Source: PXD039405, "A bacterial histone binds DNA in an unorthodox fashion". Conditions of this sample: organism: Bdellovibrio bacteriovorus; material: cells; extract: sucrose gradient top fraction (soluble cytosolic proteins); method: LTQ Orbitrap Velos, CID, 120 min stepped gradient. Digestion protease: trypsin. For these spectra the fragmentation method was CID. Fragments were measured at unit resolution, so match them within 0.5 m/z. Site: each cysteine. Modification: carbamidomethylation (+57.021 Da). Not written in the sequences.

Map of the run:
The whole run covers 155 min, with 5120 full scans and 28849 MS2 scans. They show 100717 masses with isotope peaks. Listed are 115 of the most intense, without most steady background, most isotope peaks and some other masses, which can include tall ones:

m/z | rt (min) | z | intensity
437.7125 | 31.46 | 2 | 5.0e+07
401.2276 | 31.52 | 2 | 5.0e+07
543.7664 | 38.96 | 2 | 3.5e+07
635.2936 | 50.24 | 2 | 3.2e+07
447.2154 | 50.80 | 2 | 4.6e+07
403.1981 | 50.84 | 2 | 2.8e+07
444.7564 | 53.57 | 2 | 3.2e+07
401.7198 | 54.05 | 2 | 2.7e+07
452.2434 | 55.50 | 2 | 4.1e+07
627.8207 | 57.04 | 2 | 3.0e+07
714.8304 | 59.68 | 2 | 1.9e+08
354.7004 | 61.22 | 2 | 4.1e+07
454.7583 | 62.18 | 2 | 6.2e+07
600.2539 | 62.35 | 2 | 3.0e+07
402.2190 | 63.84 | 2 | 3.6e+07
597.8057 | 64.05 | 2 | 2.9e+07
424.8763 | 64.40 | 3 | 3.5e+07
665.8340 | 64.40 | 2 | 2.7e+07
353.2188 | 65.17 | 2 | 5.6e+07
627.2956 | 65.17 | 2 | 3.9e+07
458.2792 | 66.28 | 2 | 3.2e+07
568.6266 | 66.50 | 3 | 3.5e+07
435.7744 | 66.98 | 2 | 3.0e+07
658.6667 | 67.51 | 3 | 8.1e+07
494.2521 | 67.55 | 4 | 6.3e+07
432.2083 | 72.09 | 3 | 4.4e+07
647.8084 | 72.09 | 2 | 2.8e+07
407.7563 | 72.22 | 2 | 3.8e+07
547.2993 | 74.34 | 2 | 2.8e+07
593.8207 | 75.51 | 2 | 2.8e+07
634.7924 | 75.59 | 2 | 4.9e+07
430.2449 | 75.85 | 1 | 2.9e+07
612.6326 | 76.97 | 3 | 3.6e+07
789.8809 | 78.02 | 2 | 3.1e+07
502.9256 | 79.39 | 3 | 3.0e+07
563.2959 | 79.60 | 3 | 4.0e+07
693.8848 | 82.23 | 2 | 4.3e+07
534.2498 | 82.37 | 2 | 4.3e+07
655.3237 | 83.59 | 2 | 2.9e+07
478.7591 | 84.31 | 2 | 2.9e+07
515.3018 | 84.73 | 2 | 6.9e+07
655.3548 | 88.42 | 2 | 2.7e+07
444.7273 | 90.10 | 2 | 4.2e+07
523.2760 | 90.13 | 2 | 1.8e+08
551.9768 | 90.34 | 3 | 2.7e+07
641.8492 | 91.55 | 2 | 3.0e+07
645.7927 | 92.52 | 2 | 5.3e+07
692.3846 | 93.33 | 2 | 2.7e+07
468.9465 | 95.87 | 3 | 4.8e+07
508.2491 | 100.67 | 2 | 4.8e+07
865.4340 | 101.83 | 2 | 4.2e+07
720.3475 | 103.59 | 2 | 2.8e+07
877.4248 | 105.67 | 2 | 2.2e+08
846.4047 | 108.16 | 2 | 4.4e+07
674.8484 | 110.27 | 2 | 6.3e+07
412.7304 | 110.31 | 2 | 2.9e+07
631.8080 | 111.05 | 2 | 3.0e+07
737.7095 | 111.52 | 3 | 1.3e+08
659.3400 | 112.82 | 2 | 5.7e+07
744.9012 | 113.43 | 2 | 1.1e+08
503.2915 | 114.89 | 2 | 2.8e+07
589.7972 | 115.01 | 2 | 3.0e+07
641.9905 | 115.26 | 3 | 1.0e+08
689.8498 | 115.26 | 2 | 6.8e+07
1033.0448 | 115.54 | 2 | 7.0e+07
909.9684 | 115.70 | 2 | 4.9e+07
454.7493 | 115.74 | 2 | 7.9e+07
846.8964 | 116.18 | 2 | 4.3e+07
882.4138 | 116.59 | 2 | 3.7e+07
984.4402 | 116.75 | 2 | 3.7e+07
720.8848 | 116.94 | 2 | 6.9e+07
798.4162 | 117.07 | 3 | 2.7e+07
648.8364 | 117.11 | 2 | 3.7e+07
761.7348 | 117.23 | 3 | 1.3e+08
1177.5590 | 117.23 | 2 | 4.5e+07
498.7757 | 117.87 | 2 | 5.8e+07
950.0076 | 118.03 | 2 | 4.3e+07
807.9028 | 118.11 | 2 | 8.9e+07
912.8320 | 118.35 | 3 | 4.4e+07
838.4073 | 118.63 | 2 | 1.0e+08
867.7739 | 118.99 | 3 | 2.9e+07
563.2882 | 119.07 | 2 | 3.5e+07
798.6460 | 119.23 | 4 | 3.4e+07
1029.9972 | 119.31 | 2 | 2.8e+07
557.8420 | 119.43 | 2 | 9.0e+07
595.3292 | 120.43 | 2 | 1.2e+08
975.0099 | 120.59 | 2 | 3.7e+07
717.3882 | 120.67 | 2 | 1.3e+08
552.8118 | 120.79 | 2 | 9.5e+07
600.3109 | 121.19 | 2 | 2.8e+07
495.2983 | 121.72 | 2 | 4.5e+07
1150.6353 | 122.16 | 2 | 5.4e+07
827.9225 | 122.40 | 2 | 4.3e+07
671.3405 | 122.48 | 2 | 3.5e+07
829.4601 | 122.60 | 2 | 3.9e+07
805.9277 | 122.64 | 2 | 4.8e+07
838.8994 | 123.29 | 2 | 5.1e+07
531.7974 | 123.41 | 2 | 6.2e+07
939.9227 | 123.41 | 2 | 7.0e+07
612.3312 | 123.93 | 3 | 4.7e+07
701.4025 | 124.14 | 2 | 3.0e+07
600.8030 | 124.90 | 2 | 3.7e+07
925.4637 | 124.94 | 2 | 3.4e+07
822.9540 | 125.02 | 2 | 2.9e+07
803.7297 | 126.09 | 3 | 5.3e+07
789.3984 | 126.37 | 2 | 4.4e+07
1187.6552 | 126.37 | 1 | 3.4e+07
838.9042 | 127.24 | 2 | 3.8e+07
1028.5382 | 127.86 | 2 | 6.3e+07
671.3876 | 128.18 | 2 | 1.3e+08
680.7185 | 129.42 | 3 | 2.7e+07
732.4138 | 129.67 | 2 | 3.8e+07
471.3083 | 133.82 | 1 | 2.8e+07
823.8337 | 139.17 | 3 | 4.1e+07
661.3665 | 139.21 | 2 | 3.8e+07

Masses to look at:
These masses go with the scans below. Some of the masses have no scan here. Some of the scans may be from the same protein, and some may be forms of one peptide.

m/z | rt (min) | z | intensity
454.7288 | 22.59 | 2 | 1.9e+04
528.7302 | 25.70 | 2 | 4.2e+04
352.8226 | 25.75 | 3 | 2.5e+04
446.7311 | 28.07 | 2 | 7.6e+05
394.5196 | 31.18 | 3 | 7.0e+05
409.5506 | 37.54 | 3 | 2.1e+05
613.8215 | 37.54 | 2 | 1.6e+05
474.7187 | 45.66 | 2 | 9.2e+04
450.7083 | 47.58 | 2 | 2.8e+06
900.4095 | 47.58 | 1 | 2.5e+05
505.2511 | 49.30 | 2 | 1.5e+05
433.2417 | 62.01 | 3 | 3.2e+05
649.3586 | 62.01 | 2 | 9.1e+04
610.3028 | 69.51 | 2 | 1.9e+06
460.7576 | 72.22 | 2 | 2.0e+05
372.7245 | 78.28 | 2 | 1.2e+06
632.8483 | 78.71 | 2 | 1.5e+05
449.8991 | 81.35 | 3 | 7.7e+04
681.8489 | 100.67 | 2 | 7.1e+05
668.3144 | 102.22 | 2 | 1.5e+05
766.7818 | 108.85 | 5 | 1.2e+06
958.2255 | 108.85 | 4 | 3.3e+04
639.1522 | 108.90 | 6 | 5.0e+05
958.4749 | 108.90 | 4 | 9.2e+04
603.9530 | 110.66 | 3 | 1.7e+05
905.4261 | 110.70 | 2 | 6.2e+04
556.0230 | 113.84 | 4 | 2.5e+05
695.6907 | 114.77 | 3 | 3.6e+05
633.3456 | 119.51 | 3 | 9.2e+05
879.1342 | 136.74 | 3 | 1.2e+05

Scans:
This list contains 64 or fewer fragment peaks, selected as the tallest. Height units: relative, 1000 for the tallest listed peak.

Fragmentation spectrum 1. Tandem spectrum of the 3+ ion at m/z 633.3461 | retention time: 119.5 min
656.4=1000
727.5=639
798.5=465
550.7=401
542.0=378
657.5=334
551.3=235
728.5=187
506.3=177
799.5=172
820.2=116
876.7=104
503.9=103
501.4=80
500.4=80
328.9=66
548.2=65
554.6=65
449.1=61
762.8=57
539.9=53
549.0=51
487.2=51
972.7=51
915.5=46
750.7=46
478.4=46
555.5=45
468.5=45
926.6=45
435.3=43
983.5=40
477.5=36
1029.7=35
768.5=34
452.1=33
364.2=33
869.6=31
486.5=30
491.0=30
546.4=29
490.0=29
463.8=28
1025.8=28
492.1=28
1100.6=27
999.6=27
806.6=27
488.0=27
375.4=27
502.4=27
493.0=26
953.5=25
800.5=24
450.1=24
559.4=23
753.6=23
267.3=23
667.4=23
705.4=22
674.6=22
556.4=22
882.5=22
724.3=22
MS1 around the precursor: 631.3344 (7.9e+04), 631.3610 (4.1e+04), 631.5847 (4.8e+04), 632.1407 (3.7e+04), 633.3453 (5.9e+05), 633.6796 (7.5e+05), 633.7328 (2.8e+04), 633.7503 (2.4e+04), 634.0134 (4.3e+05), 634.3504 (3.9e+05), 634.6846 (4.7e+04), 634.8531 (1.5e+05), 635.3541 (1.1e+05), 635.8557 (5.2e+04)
Possible peptides:
1. TPHITAFFGGAAAPLADLK 0.99
Peaks accounted for: y5 at 559.4, y6 at 656.4, y7 at 727.5, y8 at 798.5, y9 at 869.6, y9(2+) at 435.3, y10 at 926.6, y10(2+) at 463.8, y11 at 983.5, b7 at 768.5, b8 at 915.5, b10 at 1029.7, b11 at 1100.6, b11(2+) at 550.7, b17(2+) at 820.2, b18(2+) at 876.7, b10-H2O(2+) at 506.3, b11-H2O(2+) at 542.0, y6 13C at 657.5, y7 13C at 728.5, y8 13C at 799.5

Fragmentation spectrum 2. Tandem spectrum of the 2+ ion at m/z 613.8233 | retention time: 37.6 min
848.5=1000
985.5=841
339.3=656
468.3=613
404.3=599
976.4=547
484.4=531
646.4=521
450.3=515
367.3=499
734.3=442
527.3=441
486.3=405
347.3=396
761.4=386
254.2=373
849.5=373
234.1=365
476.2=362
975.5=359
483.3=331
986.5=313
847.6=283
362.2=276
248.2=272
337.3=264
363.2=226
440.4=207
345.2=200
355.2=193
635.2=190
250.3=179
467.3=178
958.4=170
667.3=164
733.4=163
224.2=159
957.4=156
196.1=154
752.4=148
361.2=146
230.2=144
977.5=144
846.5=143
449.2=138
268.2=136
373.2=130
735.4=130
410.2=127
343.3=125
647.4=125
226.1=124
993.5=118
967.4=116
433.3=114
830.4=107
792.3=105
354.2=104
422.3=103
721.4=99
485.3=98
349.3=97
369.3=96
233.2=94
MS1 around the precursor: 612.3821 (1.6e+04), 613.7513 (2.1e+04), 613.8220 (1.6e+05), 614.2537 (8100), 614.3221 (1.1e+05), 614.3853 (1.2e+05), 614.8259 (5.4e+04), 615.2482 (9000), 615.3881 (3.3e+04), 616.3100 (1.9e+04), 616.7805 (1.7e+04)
Possible peptides:
1. QIHSDAVIESK 0.99
Peaks accounted for: y2 at 234.1, y4 at 476.2, y6 at 646.4, y7 at 761.4, y8 at 848.5, y9 at 985.5, b9 at 993.5, y8-H2O at 830.4, b2-H2O at 224.2, b3-H2O at 361.2, b3-NH3 at 362.2, b4-NH3 at 449.2, b6-NH3 at 635.2, b7-H2O at 733.4, b8-H2O at 846.5, b9-H2O at 975.5, y6 13C at 647.4, y8 13C at 849.5, y9 13C at 986.5

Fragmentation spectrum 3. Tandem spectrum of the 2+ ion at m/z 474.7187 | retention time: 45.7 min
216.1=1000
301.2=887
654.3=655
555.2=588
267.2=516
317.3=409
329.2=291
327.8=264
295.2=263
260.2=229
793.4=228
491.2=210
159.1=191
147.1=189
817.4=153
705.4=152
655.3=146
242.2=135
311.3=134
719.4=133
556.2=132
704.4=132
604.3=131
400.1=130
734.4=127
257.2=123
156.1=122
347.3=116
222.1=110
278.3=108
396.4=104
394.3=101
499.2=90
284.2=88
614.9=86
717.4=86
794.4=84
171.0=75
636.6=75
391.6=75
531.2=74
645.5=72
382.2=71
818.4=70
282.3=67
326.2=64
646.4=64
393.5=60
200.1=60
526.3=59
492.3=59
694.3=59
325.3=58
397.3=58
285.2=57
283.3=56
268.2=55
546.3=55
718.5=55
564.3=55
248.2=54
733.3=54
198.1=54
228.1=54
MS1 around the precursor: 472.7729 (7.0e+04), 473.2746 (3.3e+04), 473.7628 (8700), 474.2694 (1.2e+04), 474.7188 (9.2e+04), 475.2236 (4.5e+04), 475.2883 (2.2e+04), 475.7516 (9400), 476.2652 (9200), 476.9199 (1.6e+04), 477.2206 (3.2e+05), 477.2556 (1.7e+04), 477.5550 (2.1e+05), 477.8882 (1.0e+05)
Possible peptides:
1. MYVHYVH 0.90
Peaks accounted for: y1 at 156.1, y4 at 555.2, y4(2+) at 278.3, y5 at 654.3, y5(2+) at 327.8, y6 at 817.4, b2 at 295.2, b3 at 394.3, b4 at 531.2, b5 at 694.3, b6 at 793.4, a2 at 267.2, y4 13C at 556.2, y5 13C at 655.3, b6 13C at 794.4, y6 13C at 818.4

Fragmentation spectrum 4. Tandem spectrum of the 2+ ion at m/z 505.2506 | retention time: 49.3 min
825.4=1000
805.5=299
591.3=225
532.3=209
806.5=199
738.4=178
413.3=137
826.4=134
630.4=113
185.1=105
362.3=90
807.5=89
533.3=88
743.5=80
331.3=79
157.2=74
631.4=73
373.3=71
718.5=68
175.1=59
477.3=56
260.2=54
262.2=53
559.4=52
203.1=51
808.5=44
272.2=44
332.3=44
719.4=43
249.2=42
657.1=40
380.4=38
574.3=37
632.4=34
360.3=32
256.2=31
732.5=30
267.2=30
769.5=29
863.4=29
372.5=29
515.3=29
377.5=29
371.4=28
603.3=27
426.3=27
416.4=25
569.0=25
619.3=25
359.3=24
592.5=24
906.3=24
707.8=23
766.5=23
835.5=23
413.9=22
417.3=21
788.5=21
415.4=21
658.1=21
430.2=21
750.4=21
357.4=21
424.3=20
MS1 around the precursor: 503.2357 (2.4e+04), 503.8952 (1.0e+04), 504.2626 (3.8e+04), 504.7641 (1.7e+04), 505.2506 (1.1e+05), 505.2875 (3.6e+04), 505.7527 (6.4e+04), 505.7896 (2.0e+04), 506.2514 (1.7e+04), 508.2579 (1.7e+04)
Possible peptides:
1. ALSFNSQDK 0.95
Peaks accounted for: y2 at 262.2, y4 at 477.3, y5 at 591.3, y6 at 738.4, y7 at 825.4, y7(2+) at 413.3, b2 at 185.1, b3 at 272.2, b5 at 533.3, b8 at 863.4, y5-NH3 at 574.3, b5-H2O at 515.3, b6-NH3 at 603.3, a2 at 157.2, y5 13C at 592.5, y7 13C at 826.4

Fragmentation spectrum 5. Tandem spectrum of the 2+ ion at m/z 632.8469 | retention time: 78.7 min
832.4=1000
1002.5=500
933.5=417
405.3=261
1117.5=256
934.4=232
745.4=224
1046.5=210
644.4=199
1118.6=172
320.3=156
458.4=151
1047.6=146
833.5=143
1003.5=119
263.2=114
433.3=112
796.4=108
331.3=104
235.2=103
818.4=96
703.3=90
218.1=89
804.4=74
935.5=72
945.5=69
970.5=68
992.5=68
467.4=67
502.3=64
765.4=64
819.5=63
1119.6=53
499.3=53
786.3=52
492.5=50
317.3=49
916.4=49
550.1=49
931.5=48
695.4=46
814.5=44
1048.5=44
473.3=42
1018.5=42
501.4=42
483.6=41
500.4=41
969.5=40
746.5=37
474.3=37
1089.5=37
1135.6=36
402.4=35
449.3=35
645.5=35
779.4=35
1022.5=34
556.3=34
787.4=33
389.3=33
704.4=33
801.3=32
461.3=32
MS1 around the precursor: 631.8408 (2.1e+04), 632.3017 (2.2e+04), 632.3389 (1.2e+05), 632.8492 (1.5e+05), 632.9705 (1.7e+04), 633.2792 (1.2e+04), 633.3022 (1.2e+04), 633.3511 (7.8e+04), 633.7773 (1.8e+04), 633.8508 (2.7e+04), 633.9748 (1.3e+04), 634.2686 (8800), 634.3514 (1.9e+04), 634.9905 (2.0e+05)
Possible peptides:
1. VYGISTGNAALAK 0.99
Peaks accounted for: y2 at 218.1, y3 at 331.3, y4 at 402.4, y5 at 473.3, y7 at 644.4, y8 at 745.4, y9 at 832.4, y10 at 945.5, y11 at 1002.5, b2 at 263.2, b3 at 320.3, b4 at 433.3, b11 at 1047.6, y9-H2O at 814.5, b10-H2O at 916.4, a2 at 235.2, a4 at 405.3, y7 13C at 645.5, y8 13C at 746.5, y9 13C at 833.5, y11 13C at 1003.5, b11 13C at 1048.5

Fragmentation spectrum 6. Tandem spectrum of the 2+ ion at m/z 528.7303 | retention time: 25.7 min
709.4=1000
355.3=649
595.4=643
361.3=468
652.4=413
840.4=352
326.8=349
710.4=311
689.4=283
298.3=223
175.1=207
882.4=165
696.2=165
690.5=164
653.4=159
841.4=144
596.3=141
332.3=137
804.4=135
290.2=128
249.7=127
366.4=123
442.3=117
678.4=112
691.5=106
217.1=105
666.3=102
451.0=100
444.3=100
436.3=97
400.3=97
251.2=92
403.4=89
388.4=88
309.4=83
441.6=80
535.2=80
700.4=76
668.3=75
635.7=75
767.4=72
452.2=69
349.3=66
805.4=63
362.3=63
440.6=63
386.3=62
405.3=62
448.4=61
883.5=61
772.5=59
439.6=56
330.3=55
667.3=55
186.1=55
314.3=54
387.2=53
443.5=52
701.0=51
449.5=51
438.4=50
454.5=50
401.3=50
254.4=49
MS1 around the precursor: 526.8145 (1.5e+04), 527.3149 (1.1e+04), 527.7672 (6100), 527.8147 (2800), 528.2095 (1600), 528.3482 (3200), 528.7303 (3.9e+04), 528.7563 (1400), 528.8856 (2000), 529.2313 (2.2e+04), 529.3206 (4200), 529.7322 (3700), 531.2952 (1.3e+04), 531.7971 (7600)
Possible peptides:
1. TDMGGPHADR 0.99
Peaks accounted for: y1 at 175.1, y2 at 290.2, y3 at 361.3, y5 at 595.4, y5(2+) at 298.3, y6 at 652.4, y6(2+) at 326.8, y7 at 709.4, y7(2+) at 355.3, y8 at 840.4, b2 at 217.1, b4 at 405.3, b7 at 696.2, b8 at 767.4, b9 at 882.4, b3-H2O at 330.3, b5-H2O at 444.3, b7-H2O at 678.4, y3 13C at 362.3, y5 13C at 596.3, y6 13C at 653.4, y7 13C at 710.4, y8 13C at 841.4, b9 13C at 883.5

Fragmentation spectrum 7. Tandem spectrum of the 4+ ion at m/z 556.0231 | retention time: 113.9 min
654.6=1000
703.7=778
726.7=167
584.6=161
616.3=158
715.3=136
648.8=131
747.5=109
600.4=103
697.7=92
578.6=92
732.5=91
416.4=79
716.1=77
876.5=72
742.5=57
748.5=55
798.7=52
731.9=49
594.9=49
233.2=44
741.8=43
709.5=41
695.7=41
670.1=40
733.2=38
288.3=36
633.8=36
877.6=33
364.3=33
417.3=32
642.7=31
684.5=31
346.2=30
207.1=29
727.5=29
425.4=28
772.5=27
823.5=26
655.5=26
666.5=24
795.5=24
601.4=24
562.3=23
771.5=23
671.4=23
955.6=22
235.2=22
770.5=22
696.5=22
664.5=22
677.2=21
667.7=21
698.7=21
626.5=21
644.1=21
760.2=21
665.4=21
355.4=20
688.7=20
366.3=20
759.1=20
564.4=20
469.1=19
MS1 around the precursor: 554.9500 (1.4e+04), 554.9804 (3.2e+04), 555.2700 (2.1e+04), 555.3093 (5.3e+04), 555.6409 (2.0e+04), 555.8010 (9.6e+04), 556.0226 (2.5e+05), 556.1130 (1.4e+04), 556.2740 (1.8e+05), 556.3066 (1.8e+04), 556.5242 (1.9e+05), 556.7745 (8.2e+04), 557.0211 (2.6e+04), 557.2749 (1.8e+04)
Possible peptides:
1. LFDLHIDTVTNNEFHSYR 0.95
Peaks accounted for: y4 at 562.3, y9(2+) at 584.6, y10(2+) at 633.8, y12(2+) at 741.8, y15(3+) at 616.3, y16(3+) at 654.6, y17(3+) at 703.7, b8 at 955.6, a2 at 233.2, b10(2+) or y14(3+) at 578.6, y17-H2O(3+) or y17-NH3(3+) at 697.7

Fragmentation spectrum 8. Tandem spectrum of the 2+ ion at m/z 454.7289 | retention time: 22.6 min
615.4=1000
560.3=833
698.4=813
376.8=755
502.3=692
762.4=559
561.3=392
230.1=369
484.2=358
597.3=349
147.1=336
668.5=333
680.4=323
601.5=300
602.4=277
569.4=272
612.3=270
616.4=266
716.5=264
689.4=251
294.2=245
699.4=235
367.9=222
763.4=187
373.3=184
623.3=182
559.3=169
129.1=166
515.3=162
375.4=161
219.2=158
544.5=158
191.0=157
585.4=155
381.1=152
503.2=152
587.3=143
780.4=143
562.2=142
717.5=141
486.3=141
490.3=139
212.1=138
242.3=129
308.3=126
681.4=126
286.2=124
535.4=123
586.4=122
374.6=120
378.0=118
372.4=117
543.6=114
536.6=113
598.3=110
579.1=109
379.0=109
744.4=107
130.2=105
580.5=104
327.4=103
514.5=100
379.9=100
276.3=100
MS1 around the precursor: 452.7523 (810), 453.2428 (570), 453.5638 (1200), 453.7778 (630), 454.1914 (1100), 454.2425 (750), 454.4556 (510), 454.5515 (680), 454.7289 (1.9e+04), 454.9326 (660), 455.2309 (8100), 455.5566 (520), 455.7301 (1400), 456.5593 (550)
Possible peptides:
1. ERSELM(+15.99)K 0.95
Peaks accounted for: y1 at 147.1, y2 at 294.2, y5 at 623.3, b2 at 286.2, b3 at 373.3, b4 at 502.3, b5 at 615.4, b6 at 762.4, y1-H2O at 129.1, b4-H2O at 484.2, b5-H2O at 597.3, b4 13C at 503.2, b5 13C at 616.4, b6 13C at 763.4

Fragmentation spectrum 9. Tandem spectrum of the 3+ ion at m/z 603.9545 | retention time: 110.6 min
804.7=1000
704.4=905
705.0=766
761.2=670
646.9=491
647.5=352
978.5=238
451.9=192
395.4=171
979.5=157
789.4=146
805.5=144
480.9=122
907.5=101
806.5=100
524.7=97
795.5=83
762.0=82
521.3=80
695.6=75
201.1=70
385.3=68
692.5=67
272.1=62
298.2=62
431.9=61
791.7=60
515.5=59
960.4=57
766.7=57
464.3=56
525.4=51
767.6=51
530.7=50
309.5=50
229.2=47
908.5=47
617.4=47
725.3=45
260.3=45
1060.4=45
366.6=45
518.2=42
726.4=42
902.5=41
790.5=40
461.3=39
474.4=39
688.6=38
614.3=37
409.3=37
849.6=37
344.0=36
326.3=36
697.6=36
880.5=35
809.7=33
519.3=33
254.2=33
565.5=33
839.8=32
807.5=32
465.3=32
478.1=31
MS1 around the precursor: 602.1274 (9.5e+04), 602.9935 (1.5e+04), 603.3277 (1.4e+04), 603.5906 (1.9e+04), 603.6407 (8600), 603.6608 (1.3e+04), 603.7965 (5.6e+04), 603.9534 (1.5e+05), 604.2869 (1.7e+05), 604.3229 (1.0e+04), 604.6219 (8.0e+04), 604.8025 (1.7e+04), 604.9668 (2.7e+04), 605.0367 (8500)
Possible peptides:
1. DSSLDYQVLGDAHFSR 0.99
Peaks accounted for: y3 at 409.3, y5 at 617.4, y7 at 789.4, y7(2+) at 395.4, y8 at 902.5, y8(2+) at 451.9, y11(2+) at 646.9, y12(2+) at 704.4, y13(2+) at 761.2, y14(2+) at 804.7, b5 at 518.2, y14-H2O(2+) at 795.5, b3-H2O at 272.1, b4-H2O at 385.3, y7 13C at 790.5

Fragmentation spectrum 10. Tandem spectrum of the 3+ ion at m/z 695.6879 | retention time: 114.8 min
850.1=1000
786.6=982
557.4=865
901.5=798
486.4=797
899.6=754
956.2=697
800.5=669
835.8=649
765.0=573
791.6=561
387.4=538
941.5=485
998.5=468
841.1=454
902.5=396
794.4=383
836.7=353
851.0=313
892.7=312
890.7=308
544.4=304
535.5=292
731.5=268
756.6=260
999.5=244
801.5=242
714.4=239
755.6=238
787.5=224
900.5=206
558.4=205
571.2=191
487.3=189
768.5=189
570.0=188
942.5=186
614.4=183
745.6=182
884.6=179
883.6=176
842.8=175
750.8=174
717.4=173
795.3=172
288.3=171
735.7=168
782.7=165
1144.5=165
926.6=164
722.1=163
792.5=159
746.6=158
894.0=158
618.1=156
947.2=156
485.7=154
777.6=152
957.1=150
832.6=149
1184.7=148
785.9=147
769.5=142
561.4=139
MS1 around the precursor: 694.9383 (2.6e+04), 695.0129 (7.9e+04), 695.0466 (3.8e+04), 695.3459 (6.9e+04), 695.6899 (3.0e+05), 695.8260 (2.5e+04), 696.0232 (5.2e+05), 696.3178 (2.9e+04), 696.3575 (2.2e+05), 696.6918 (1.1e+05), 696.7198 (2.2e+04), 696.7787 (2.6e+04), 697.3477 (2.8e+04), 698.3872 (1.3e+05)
Possible peptides:
1. AHAQGLSEFGWDQTAVVIR 0.99
Peaks accounted for: y2 at 288.3, y3 at 387.4, y4 at 486.4, y5 at 557.4, y7 at 786.6, y8 at 901.5, y9(2+) at 544.4, b8 at 794.4, b9 at 941.5, b10 at 998.5, b11 at 1184.7, b13(2+) at 714.4, b14(2+) at 765.0, b15(2+) at 800.5, b16(2+) at 850.1, b17(2+) at 899.6, b18(2+) at 956.2, y7-H2O at 768.5, y13-H2O(2+) at 745.6, b18-H2O(2+) at 947.2, y4 13C at 487.3, y5 13C at 558.4, y7 13C at 787.5, b8 13C at 795.3, y8 13C at 902.5, b9 13C at 942.5, b10 13C at 999.5

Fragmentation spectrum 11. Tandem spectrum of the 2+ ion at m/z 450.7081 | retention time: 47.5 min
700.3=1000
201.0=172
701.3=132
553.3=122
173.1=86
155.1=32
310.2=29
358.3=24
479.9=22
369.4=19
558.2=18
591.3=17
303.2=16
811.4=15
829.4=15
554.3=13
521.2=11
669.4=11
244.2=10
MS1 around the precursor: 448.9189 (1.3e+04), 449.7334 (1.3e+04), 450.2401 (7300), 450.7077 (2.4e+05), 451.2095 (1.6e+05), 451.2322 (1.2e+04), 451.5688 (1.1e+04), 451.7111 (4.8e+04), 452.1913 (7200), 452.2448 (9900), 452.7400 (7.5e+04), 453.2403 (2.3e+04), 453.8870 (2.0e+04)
Possible peptides:
1. AEFENYK 0.99
Peaks accounted for: y2 at 310.2, y4 at 553.3, y5 at 700.3, b2 at 201.0, b5 at 591.3, y6-H2O at 811.4, a2 at 173.1, y4 13C at 554.3, y5 13C at 701.3

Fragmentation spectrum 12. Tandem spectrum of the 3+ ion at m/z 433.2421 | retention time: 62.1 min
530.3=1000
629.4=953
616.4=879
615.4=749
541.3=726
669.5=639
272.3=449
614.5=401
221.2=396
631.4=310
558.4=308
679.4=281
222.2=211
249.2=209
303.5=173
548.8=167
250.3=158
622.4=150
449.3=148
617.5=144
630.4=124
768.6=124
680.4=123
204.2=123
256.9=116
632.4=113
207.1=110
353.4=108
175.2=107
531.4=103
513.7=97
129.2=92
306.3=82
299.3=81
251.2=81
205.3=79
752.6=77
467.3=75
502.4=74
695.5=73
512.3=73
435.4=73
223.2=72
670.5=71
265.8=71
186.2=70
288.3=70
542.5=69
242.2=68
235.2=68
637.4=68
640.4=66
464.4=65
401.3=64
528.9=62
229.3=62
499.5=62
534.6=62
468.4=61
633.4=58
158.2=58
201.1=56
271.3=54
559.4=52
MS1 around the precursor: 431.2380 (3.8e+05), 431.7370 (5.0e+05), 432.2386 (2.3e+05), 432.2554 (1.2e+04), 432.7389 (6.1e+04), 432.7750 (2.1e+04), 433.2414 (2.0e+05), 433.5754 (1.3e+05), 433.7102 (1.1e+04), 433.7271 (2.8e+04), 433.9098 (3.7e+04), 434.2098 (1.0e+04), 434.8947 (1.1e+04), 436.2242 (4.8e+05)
Possible peptides:
1. KLEGLQVEEPR 0.99
Peaks accounted for: y1 at 175.2, y2 at 272.3, y3 at 401.3, y3(2+) at 201.1, y4 at 530.3, y4(2+) at 265.8, y5 at 629.4, y8(2+) at 464.4, y9(2+) at 528.9, b2 at 242.2, b3(2+) at 186.2, b5 at 541.3, b5(2+) at 271.3, b6 at 669.5, b7 at 768.6, b8(2+) at 449.3, y1-NH3 at 158.2, y4-H2O at 512.3, y5-H2O(2+) at 306.3, b3-H2O at 353.4, y4 13C at 531.4, b5 13C at 542.5, y5 13C at 630.4, b6 13C at 670.5

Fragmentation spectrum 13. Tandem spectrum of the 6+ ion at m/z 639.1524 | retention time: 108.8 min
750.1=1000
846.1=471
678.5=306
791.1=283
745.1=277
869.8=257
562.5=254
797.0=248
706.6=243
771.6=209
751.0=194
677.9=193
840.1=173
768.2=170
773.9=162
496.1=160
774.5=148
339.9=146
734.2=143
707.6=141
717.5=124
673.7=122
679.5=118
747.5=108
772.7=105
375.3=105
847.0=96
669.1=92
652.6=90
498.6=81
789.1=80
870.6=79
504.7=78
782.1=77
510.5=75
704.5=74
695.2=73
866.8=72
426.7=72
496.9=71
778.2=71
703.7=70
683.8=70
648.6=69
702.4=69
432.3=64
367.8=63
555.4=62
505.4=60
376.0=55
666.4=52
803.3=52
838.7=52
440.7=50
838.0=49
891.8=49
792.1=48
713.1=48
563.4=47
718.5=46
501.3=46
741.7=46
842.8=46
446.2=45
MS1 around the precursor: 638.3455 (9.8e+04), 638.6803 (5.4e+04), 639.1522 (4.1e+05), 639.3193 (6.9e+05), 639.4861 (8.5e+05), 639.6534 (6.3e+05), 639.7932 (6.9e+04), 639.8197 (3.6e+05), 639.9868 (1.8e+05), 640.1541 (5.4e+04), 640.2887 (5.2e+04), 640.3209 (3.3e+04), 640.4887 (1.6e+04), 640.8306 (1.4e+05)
Possible peptides:
1. HNVIEIPAHGAPFDPSVHEALSSEATDQMAPGHIVR 0.90
Peaks accounted for: y6 at 678.5, y6(2+) at 339.9, y7(2+) at 375.3, y10(2+) at 562.5, b7 at 803.3, b14(2+) at 750.1, b24(3+) at 846.1, b25(3+) at 869.8, b4-H2O at 446.2, y6 13C at 679.5

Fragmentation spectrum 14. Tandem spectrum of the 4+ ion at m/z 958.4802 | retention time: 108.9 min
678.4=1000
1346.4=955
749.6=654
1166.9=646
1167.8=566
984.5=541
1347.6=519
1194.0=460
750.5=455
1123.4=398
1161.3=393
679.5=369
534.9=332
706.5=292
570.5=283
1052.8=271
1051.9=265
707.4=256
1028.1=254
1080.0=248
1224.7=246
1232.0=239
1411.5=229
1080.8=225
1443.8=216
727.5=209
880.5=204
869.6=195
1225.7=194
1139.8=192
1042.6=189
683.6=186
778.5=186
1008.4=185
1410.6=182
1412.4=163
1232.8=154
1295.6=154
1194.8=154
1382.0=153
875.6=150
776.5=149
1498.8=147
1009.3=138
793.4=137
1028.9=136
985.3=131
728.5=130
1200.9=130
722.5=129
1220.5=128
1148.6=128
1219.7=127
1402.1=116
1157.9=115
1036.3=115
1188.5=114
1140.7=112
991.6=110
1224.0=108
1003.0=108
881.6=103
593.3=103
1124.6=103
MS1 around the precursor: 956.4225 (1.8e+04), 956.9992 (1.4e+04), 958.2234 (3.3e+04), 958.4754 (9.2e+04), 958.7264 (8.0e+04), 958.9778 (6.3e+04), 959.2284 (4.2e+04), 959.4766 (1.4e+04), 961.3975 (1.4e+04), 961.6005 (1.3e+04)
Possible peptides:
1. HNVIEIPAHGAPFDPSVHEALSSEATDQMAPGHIVR picked at isotope +1 0.95
Peaks accounted for: y6 at 678.4, y7 at 749.6, y8 at 880.5, y11 at 1224.7, y22(2+) at 1166.9, y25(2+) at 1346.4, y26(2+) at 1382.0, y34(3+) at 1194.0, y35(3+) at 1232.0, b5 at 593.3, b6 at 706.5, b10(2+) at 534.9, b11 at 1139.8, b11(2+) at 570.5, b14 at 1498.8, b28(3+) at 984.5, y9-NH3 at 991.6, b12-NH3 or b35(3+) at 1219.7, y6 13C at 679.5, y8 13C at 881.6, b11 13C at 1140.7, y11 13C at 1225.7

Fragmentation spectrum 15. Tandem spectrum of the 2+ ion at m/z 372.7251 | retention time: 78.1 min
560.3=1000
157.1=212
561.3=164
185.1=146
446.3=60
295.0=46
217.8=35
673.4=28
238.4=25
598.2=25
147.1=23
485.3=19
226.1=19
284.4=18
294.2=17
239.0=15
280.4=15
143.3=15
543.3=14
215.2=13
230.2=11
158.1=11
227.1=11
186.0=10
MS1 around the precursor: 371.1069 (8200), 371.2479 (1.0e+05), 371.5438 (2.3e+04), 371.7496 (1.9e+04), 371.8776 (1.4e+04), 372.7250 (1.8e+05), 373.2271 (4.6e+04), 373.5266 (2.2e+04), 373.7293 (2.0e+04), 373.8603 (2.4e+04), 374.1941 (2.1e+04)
Possible peptides: not identified

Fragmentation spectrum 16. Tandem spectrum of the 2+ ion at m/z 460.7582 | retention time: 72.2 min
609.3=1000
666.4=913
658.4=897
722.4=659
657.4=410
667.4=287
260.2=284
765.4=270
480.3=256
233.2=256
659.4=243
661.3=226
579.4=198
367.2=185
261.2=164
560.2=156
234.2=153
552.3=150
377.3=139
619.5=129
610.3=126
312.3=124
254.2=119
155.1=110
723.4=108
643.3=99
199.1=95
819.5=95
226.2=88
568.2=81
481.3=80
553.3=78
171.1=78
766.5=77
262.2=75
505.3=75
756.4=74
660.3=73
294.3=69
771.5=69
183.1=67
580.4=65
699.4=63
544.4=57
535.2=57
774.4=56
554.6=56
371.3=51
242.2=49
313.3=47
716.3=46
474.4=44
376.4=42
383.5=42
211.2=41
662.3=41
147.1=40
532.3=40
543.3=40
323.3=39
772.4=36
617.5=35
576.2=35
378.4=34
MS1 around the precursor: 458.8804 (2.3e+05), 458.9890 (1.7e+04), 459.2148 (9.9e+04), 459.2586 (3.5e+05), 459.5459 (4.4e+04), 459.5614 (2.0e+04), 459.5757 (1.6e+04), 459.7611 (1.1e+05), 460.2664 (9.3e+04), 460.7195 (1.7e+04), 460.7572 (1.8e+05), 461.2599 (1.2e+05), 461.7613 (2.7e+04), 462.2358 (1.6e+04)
Possible peptides:
1. TPLGYELK 0.99
Peaks accounted for: y1 at 147.1, y2 at 260.2, y4 at 552.3, y5 at 609.3, y6 at 722.4, y7 at 819.5, b2 at 199.1, b3 at 312.3, b5 at 532.3, b6 at 661.3, b7 at 774.4, y2-H2O at 242.2, y3-H2O at 371.3, y4-NH3 at 535.2, b3-H2O at 294.3, b6-H2O at 643.3, b7-H2O at 756.4, a2 at 171.1, y5 13C at 610.3, b6 13C at 662.3, y6 13C at 723.4

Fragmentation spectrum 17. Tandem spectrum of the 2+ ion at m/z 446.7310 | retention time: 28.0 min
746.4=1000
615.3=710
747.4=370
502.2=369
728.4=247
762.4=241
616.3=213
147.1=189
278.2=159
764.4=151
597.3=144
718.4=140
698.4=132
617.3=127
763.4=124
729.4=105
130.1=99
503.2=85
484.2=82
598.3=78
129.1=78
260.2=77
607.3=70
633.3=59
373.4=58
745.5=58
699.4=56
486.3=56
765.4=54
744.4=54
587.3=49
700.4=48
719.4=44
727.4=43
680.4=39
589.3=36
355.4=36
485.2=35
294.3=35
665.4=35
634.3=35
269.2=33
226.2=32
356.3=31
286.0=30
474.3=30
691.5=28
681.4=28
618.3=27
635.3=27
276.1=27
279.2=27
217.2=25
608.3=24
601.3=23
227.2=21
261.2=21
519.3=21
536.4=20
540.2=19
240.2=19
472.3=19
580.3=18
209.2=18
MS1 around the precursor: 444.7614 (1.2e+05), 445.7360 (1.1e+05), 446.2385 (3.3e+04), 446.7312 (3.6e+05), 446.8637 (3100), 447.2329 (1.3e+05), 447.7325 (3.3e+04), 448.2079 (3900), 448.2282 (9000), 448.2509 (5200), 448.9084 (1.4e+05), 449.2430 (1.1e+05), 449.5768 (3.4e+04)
Relative to scan 8, this peptide measures about 16.00 Da lighter. Recurring here: scan 8's b4, b5 and y1. Moved by the same mass: scan 8's b6 to 746.4, y2 to 278.2, y5 to 607.3.
Possible peptides:
1. ERSELMK 0.99
Peaks accounted for: y1 at 147.1, y2 at 278.2, y5 at 607.3, y6 at 763.4, b4 at 502.2, b5 at 615.3, b6 at 746.4, y1-H2O at 129.1, y1-NH3 at 130.1, y2-H2O at 260.2, y5-H2O at 589.3, y6-H2O at 745.5, b2-NH3 at 269.2, b4-H2O at 484.2, b5-H2O at 597.3, b6-H2O at 728.4, a4 at 474.3, a5 at 587.3, a6 at 718.4, y5 13C at 608.3, b5 13C at 616.3, b6 13C at 747.4

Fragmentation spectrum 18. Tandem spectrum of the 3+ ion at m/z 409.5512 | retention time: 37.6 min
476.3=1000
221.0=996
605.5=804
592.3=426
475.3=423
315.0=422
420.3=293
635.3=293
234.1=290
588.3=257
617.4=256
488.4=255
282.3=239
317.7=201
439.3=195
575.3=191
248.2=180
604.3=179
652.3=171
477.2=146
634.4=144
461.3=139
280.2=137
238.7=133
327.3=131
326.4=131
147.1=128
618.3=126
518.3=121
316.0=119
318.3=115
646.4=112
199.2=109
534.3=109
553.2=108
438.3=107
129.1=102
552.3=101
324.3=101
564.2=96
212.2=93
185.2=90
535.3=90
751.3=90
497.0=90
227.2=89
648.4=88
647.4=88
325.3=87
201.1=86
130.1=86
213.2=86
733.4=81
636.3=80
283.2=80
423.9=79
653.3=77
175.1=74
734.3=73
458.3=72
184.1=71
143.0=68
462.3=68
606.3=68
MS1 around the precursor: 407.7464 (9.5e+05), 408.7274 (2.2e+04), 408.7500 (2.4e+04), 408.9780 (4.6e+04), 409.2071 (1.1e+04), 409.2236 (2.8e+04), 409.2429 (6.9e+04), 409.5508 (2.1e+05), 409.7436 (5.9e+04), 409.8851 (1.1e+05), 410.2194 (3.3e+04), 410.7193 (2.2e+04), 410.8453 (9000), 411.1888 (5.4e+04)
Same neutral mass as scan 2, at another charge and at about the same time. Shared peaks include scan 2's y2, y4 and y6.
Possible peptides:
1. QIHSDAVIESK 0.99
Peaks accounted for: y1 at 147.1, y2 at 234.1, y4 at 476.3, y5 at 575.3, y6 at 646.4, b6 at 652.3, b7 at 751.3, y1-H2O at 129.1, y4-H2O at 458.3, b8-H2O(2+) at 423.9, y4 13C at 477.2, b6 13C at 653.3

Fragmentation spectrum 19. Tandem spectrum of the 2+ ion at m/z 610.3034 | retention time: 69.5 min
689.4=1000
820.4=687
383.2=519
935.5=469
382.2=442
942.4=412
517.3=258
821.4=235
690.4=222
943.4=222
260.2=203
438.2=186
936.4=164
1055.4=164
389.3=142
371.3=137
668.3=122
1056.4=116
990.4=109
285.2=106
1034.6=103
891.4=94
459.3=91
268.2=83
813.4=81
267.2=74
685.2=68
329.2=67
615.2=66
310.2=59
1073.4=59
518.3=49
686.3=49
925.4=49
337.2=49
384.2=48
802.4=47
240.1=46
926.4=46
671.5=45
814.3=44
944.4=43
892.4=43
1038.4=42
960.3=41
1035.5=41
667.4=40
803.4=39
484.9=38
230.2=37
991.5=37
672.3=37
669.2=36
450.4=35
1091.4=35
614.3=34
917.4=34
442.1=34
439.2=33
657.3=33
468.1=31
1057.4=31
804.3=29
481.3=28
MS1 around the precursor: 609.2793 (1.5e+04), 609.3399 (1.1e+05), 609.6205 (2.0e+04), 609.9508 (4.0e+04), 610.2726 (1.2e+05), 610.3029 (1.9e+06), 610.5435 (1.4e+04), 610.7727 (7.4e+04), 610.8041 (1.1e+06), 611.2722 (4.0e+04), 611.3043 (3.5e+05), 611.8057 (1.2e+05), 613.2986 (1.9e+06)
Possible peptides:
1. QGVDMTAQELK 0.99
Peaks accounted for: y2 at 260.2, y3 at 389.3, y4 at 517.3, y6 at 689.4, y7 at 820.4, y8 at 935.5, y9 at 1034.6, b3 at 285.2, b9 at 960.3, b10 at 1073.4, y3-H2O at 371.3, y6-H2O at 671.5, y7-H2O at 802.4, y8-H2O at 917.4, y8-H2O(2+) at 459.3, b3-H2O at 267.2, b3-NH3 at 268.2, b4-H2O at 382.2, b4-NH3 at 383.2, b6-H2O at 614.3, b6-NH3 at 615.2, b7-H2O at 685.2, b8-H2O at 813.4, b9-H2O at 942.4, b10-H2O at 1055.4, b4-NH3 13C at 384.2, y4 13C at 518.3, y6 13C at 690.4, y7 13C at 821.4, y8 13C at 936.4, y9 13C at 1035.5

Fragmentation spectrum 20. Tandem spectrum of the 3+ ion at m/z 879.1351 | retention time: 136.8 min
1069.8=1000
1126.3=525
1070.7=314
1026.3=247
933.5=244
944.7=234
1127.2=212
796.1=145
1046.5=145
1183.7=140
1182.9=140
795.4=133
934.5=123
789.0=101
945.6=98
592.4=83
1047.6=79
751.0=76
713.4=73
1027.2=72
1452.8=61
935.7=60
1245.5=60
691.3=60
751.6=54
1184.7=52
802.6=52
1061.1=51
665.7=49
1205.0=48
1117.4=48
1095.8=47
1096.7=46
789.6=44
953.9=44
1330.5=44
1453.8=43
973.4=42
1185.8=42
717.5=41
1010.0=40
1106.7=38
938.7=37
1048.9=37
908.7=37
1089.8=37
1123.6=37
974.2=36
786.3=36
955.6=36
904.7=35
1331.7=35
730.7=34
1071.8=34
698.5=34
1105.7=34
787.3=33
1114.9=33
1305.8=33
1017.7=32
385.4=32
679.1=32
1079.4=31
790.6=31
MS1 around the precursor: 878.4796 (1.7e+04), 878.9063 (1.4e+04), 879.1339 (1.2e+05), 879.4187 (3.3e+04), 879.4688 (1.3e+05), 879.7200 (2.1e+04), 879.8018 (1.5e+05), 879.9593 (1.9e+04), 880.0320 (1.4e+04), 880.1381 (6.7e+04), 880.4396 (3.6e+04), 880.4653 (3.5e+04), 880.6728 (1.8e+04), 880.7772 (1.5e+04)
Possible peptides: no confident match

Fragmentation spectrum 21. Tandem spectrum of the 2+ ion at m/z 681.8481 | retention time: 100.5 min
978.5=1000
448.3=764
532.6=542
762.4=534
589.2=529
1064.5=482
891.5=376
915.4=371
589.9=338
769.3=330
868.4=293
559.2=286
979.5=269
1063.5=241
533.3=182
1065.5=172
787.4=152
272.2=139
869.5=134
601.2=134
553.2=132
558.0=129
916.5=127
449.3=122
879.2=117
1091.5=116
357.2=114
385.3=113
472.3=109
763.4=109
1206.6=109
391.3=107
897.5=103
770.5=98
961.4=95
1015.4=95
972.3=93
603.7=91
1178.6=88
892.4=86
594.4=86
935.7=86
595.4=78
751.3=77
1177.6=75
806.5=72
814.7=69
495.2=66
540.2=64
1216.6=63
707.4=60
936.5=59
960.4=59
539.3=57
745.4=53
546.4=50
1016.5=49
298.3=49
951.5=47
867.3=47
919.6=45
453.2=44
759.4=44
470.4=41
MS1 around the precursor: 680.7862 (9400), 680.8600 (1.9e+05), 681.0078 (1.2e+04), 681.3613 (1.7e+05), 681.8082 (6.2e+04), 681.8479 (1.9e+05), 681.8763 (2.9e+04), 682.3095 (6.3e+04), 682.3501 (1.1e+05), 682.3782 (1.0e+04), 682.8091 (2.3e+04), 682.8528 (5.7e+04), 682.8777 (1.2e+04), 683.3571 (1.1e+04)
Possible peptides:
1. GVDISESVQGPFK 0.99
Peaks accounted for: y3 at 391.3, y4 at 448.3, y7 at 762.4, y8 at 891.5, y9 at 978.5, y10 at 1091.5, y10(2+) at 546.4, y11 at 1206.6, b3 at 272.2, b4 at 385.3, b5 at 472.3, b6 at 601.2, b8 at 787.4, b9 at 915.4, b12 at 1216.6, y5-NH3 at 559.2, y7-NH3 at 745.4, y9-H2O at 960.4, y9-NH3 at 961.4, b8-H2O at 769.3, b9-H2O at 897.5, a4 at 357.2, a8 at 759.4, y4 13C at 449.3, y7 13C at 763.4, b8-H2O 13C at 770.5, y8 13C at 892.4, b9 13C at 916.5, y9 13C at 979.5

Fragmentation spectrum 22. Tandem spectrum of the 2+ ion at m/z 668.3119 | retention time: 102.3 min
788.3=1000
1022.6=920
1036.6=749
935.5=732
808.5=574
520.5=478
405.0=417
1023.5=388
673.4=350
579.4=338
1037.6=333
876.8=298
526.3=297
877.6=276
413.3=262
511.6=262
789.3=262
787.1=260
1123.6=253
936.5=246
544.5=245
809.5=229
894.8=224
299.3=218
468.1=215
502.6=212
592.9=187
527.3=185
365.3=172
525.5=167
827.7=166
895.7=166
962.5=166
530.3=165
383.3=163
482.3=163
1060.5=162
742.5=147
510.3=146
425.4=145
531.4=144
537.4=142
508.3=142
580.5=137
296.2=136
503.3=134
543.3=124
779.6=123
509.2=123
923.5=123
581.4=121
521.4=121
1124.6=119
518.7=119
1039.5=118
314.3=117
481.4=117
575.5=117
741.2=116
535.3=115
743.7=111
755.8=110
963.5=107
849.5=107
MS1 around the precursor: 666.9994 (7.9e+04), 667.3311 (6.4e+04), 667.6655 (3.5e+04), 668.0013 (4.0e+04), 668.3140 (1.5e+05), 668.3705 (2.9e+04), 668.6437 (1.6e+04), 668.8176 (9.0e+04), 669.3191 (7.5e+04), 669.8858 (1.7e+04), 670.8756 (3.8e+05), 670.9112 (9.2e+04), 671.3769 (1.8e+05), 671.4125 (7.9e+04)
Possible peptides:
1. DPTSFDFLHEK 0.95
Peaks accounted for: y3 at 413.3, y4 at 526.3, y5 at 673.4, y6 at 788.3, y7 at 935.5, y8 at 1022.6, y9 at 1123.6, b3 at 314.3, b8 at 923.5, b9 at 1060.5, y4-H2O at 508.3, b3-H2O at 296.2, b4-H2O at 383.3, b5-H2O at 530.3, y6 13C at 789.3, y7 13C at 936.5, y8 13C at 1023.5, y9 13C at 1124.6

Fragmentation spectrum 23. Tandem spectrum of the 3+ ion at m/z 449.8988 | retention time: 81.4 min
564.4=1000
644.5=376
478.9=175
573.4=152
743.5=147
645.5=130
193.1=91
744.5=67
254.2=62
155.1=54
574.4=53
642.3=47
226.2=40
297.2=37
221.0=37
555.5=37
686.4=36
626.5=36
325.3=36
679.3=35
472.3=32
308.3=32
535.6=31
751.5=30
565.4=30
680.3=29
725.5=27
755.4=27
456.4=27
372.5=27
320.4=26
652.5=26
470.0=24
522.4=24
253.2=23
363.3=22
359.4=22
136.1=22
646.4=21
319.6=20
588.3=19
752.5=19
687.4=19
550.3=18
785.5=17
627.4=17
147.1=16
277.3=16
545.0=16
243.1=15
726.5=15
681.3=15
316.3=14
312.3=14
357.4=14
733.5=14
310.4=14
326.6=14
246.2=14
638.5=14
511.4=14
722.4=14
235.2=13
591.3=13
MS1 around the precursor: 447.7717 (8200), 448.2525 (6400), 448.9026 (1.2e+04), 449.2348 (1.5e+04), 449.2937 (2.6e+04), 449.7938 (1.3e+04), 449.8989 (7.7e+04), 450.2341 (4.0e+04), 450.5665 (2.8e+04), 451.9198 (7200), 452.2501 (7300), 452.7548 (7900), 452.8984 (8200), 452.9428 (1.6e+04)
Possible peptides:
1. GYGNPHSLISFR 0.80
Peaks accounted for: y4 at 522.4, y8(2+) at 478.9, y10(2+) at 564.4, b2 at 221.0, b6 at 626.5, a2 at 193.1, immonium Y at 136.1, b6 13C at 627.4

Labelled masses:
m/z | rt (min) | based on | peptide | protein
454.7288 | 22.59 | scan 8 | ERSELM(+15.99)K | grpE
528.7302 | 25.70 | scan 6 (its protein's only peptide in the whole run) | TDMGGPHADR | atsC (rests on one peptide)
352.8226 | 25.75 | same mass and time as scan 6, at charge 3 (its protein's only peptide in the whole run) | TDMGGPHADR | atsC (rests on one peptide)
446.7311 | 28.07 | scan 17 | ERSELMK | grpE
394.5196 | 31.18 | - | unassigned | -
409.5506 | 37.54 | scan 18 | QIHSDAVIESK | Purine nucleoside phosphorylase (Q6MGX7)
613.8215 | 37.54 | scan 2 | QIHSDAVIESK | Purine nucleoside phosphorylase (Q6MGX7)
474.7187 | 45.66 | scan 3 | MYVHYVH | SAM-dependent methyltransferase (Q6MI77)
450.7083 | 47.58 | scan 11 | AEFENYK | grpE
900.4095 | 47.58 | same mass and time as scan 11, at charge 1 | AEFENYK | grpE
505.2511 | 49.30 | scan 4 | ALSFNSQDK | SAM-dependent methyltransferase (Q6MI77)
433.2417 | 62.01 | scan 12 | KLEGLQVEEPR | SAM-dependent methyltransferase (Q6MI77)
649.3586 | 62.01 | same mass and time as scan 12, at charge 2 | KLEGLQVEEPR | SAM-dependent methyltransferase (Q6MI77)
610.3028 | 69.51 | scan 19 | QGVDMTAQELK | grpE
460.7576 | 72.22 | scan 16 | TPLGYELK | Purine nucleoside phosphorylase (Q6MGX7)
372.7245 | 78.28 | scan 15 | unassigned | -
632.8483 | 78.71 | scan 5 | VYGISTGNAALAK | nnrD
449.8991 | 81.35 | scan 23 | GYGNPHSLISFR (uncertain) | SAM-dependent methyltransferase (Q6MI77), if the peptide is right
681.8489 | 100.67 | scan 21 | GVDISESVQGPFK | AraC effector-binding domain-containing protein (Q6MJL0)
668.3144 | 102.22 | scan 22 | DPTSFDFLHEK | SAM-dependent methyltransferase (Q6MI77)
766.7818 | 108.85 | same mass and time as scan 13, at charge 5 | HNVIEIPAHGAPFDPSVHEALSSEATDQMAPGHIVR | grpE
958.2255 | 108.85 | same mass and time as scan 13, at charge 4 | HNVIEIPAHGAPFDPSVHEALSSEATDQMAPGHIVR | grpE
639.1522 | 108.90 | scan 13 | HNVIEIPAHGAPFDPSVHEALSSEATDQMAPGHIVR | grpE
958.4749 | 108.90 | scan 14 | HNVIEIPAHGAPFDPSVHEALSSEATDQMAPGHIVR picked at isotope +1 | grpE
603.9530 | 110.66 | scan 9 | DSSLDYQVLGDAHFSR | Purine nucleoside phosphorylase (Q6MGX7)
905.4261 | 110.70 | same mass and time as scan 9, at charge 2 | DSSLDYQVLGDAHFSR | Purine nucleoside phosphorylase (Q6MGX7)
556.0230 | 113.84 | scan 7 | LFDLHIDTVTNNEFHSYR | Purine nucleoside phosphorylase (Q6MGX7)
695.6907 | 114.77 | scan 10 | AHAQGLSEFGWDQTAVVIR | SAM-dependent methyltransferase (Q6MI77)
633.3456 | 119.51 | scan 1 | TPHITAFFGGAAAPLADLK | Purine nucleoside phosphorylase (Q6MGX7)
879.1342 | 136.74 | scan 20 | unassigned | -

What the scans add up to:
- Scans 1, 2, 7, 9, 16 and 18: 5 peptides of Purine nucleoside phosphorylase (Bd3792, Q6MGX7). These scans cover residues 6-32, 45-71 and 198-215 of its 232 residues.
- Scans 3, 4, 10, 12 and 22: 5 peptides of SAM-dependent methyltransferase (Bd3292, Q6MI77). These scans cover residues 65-84, 158-176, 183-193 and 428-434 of its 434 residues. Scan 23 may belong here too.
- Scans 8, 11, 13, 14, 17 and 19: 4 peptides of Protein GrpE (grpE, Q6MGQ3). These scans cover residues 43-49, 55-61, 96-106 and 112-147 of its 172 residues.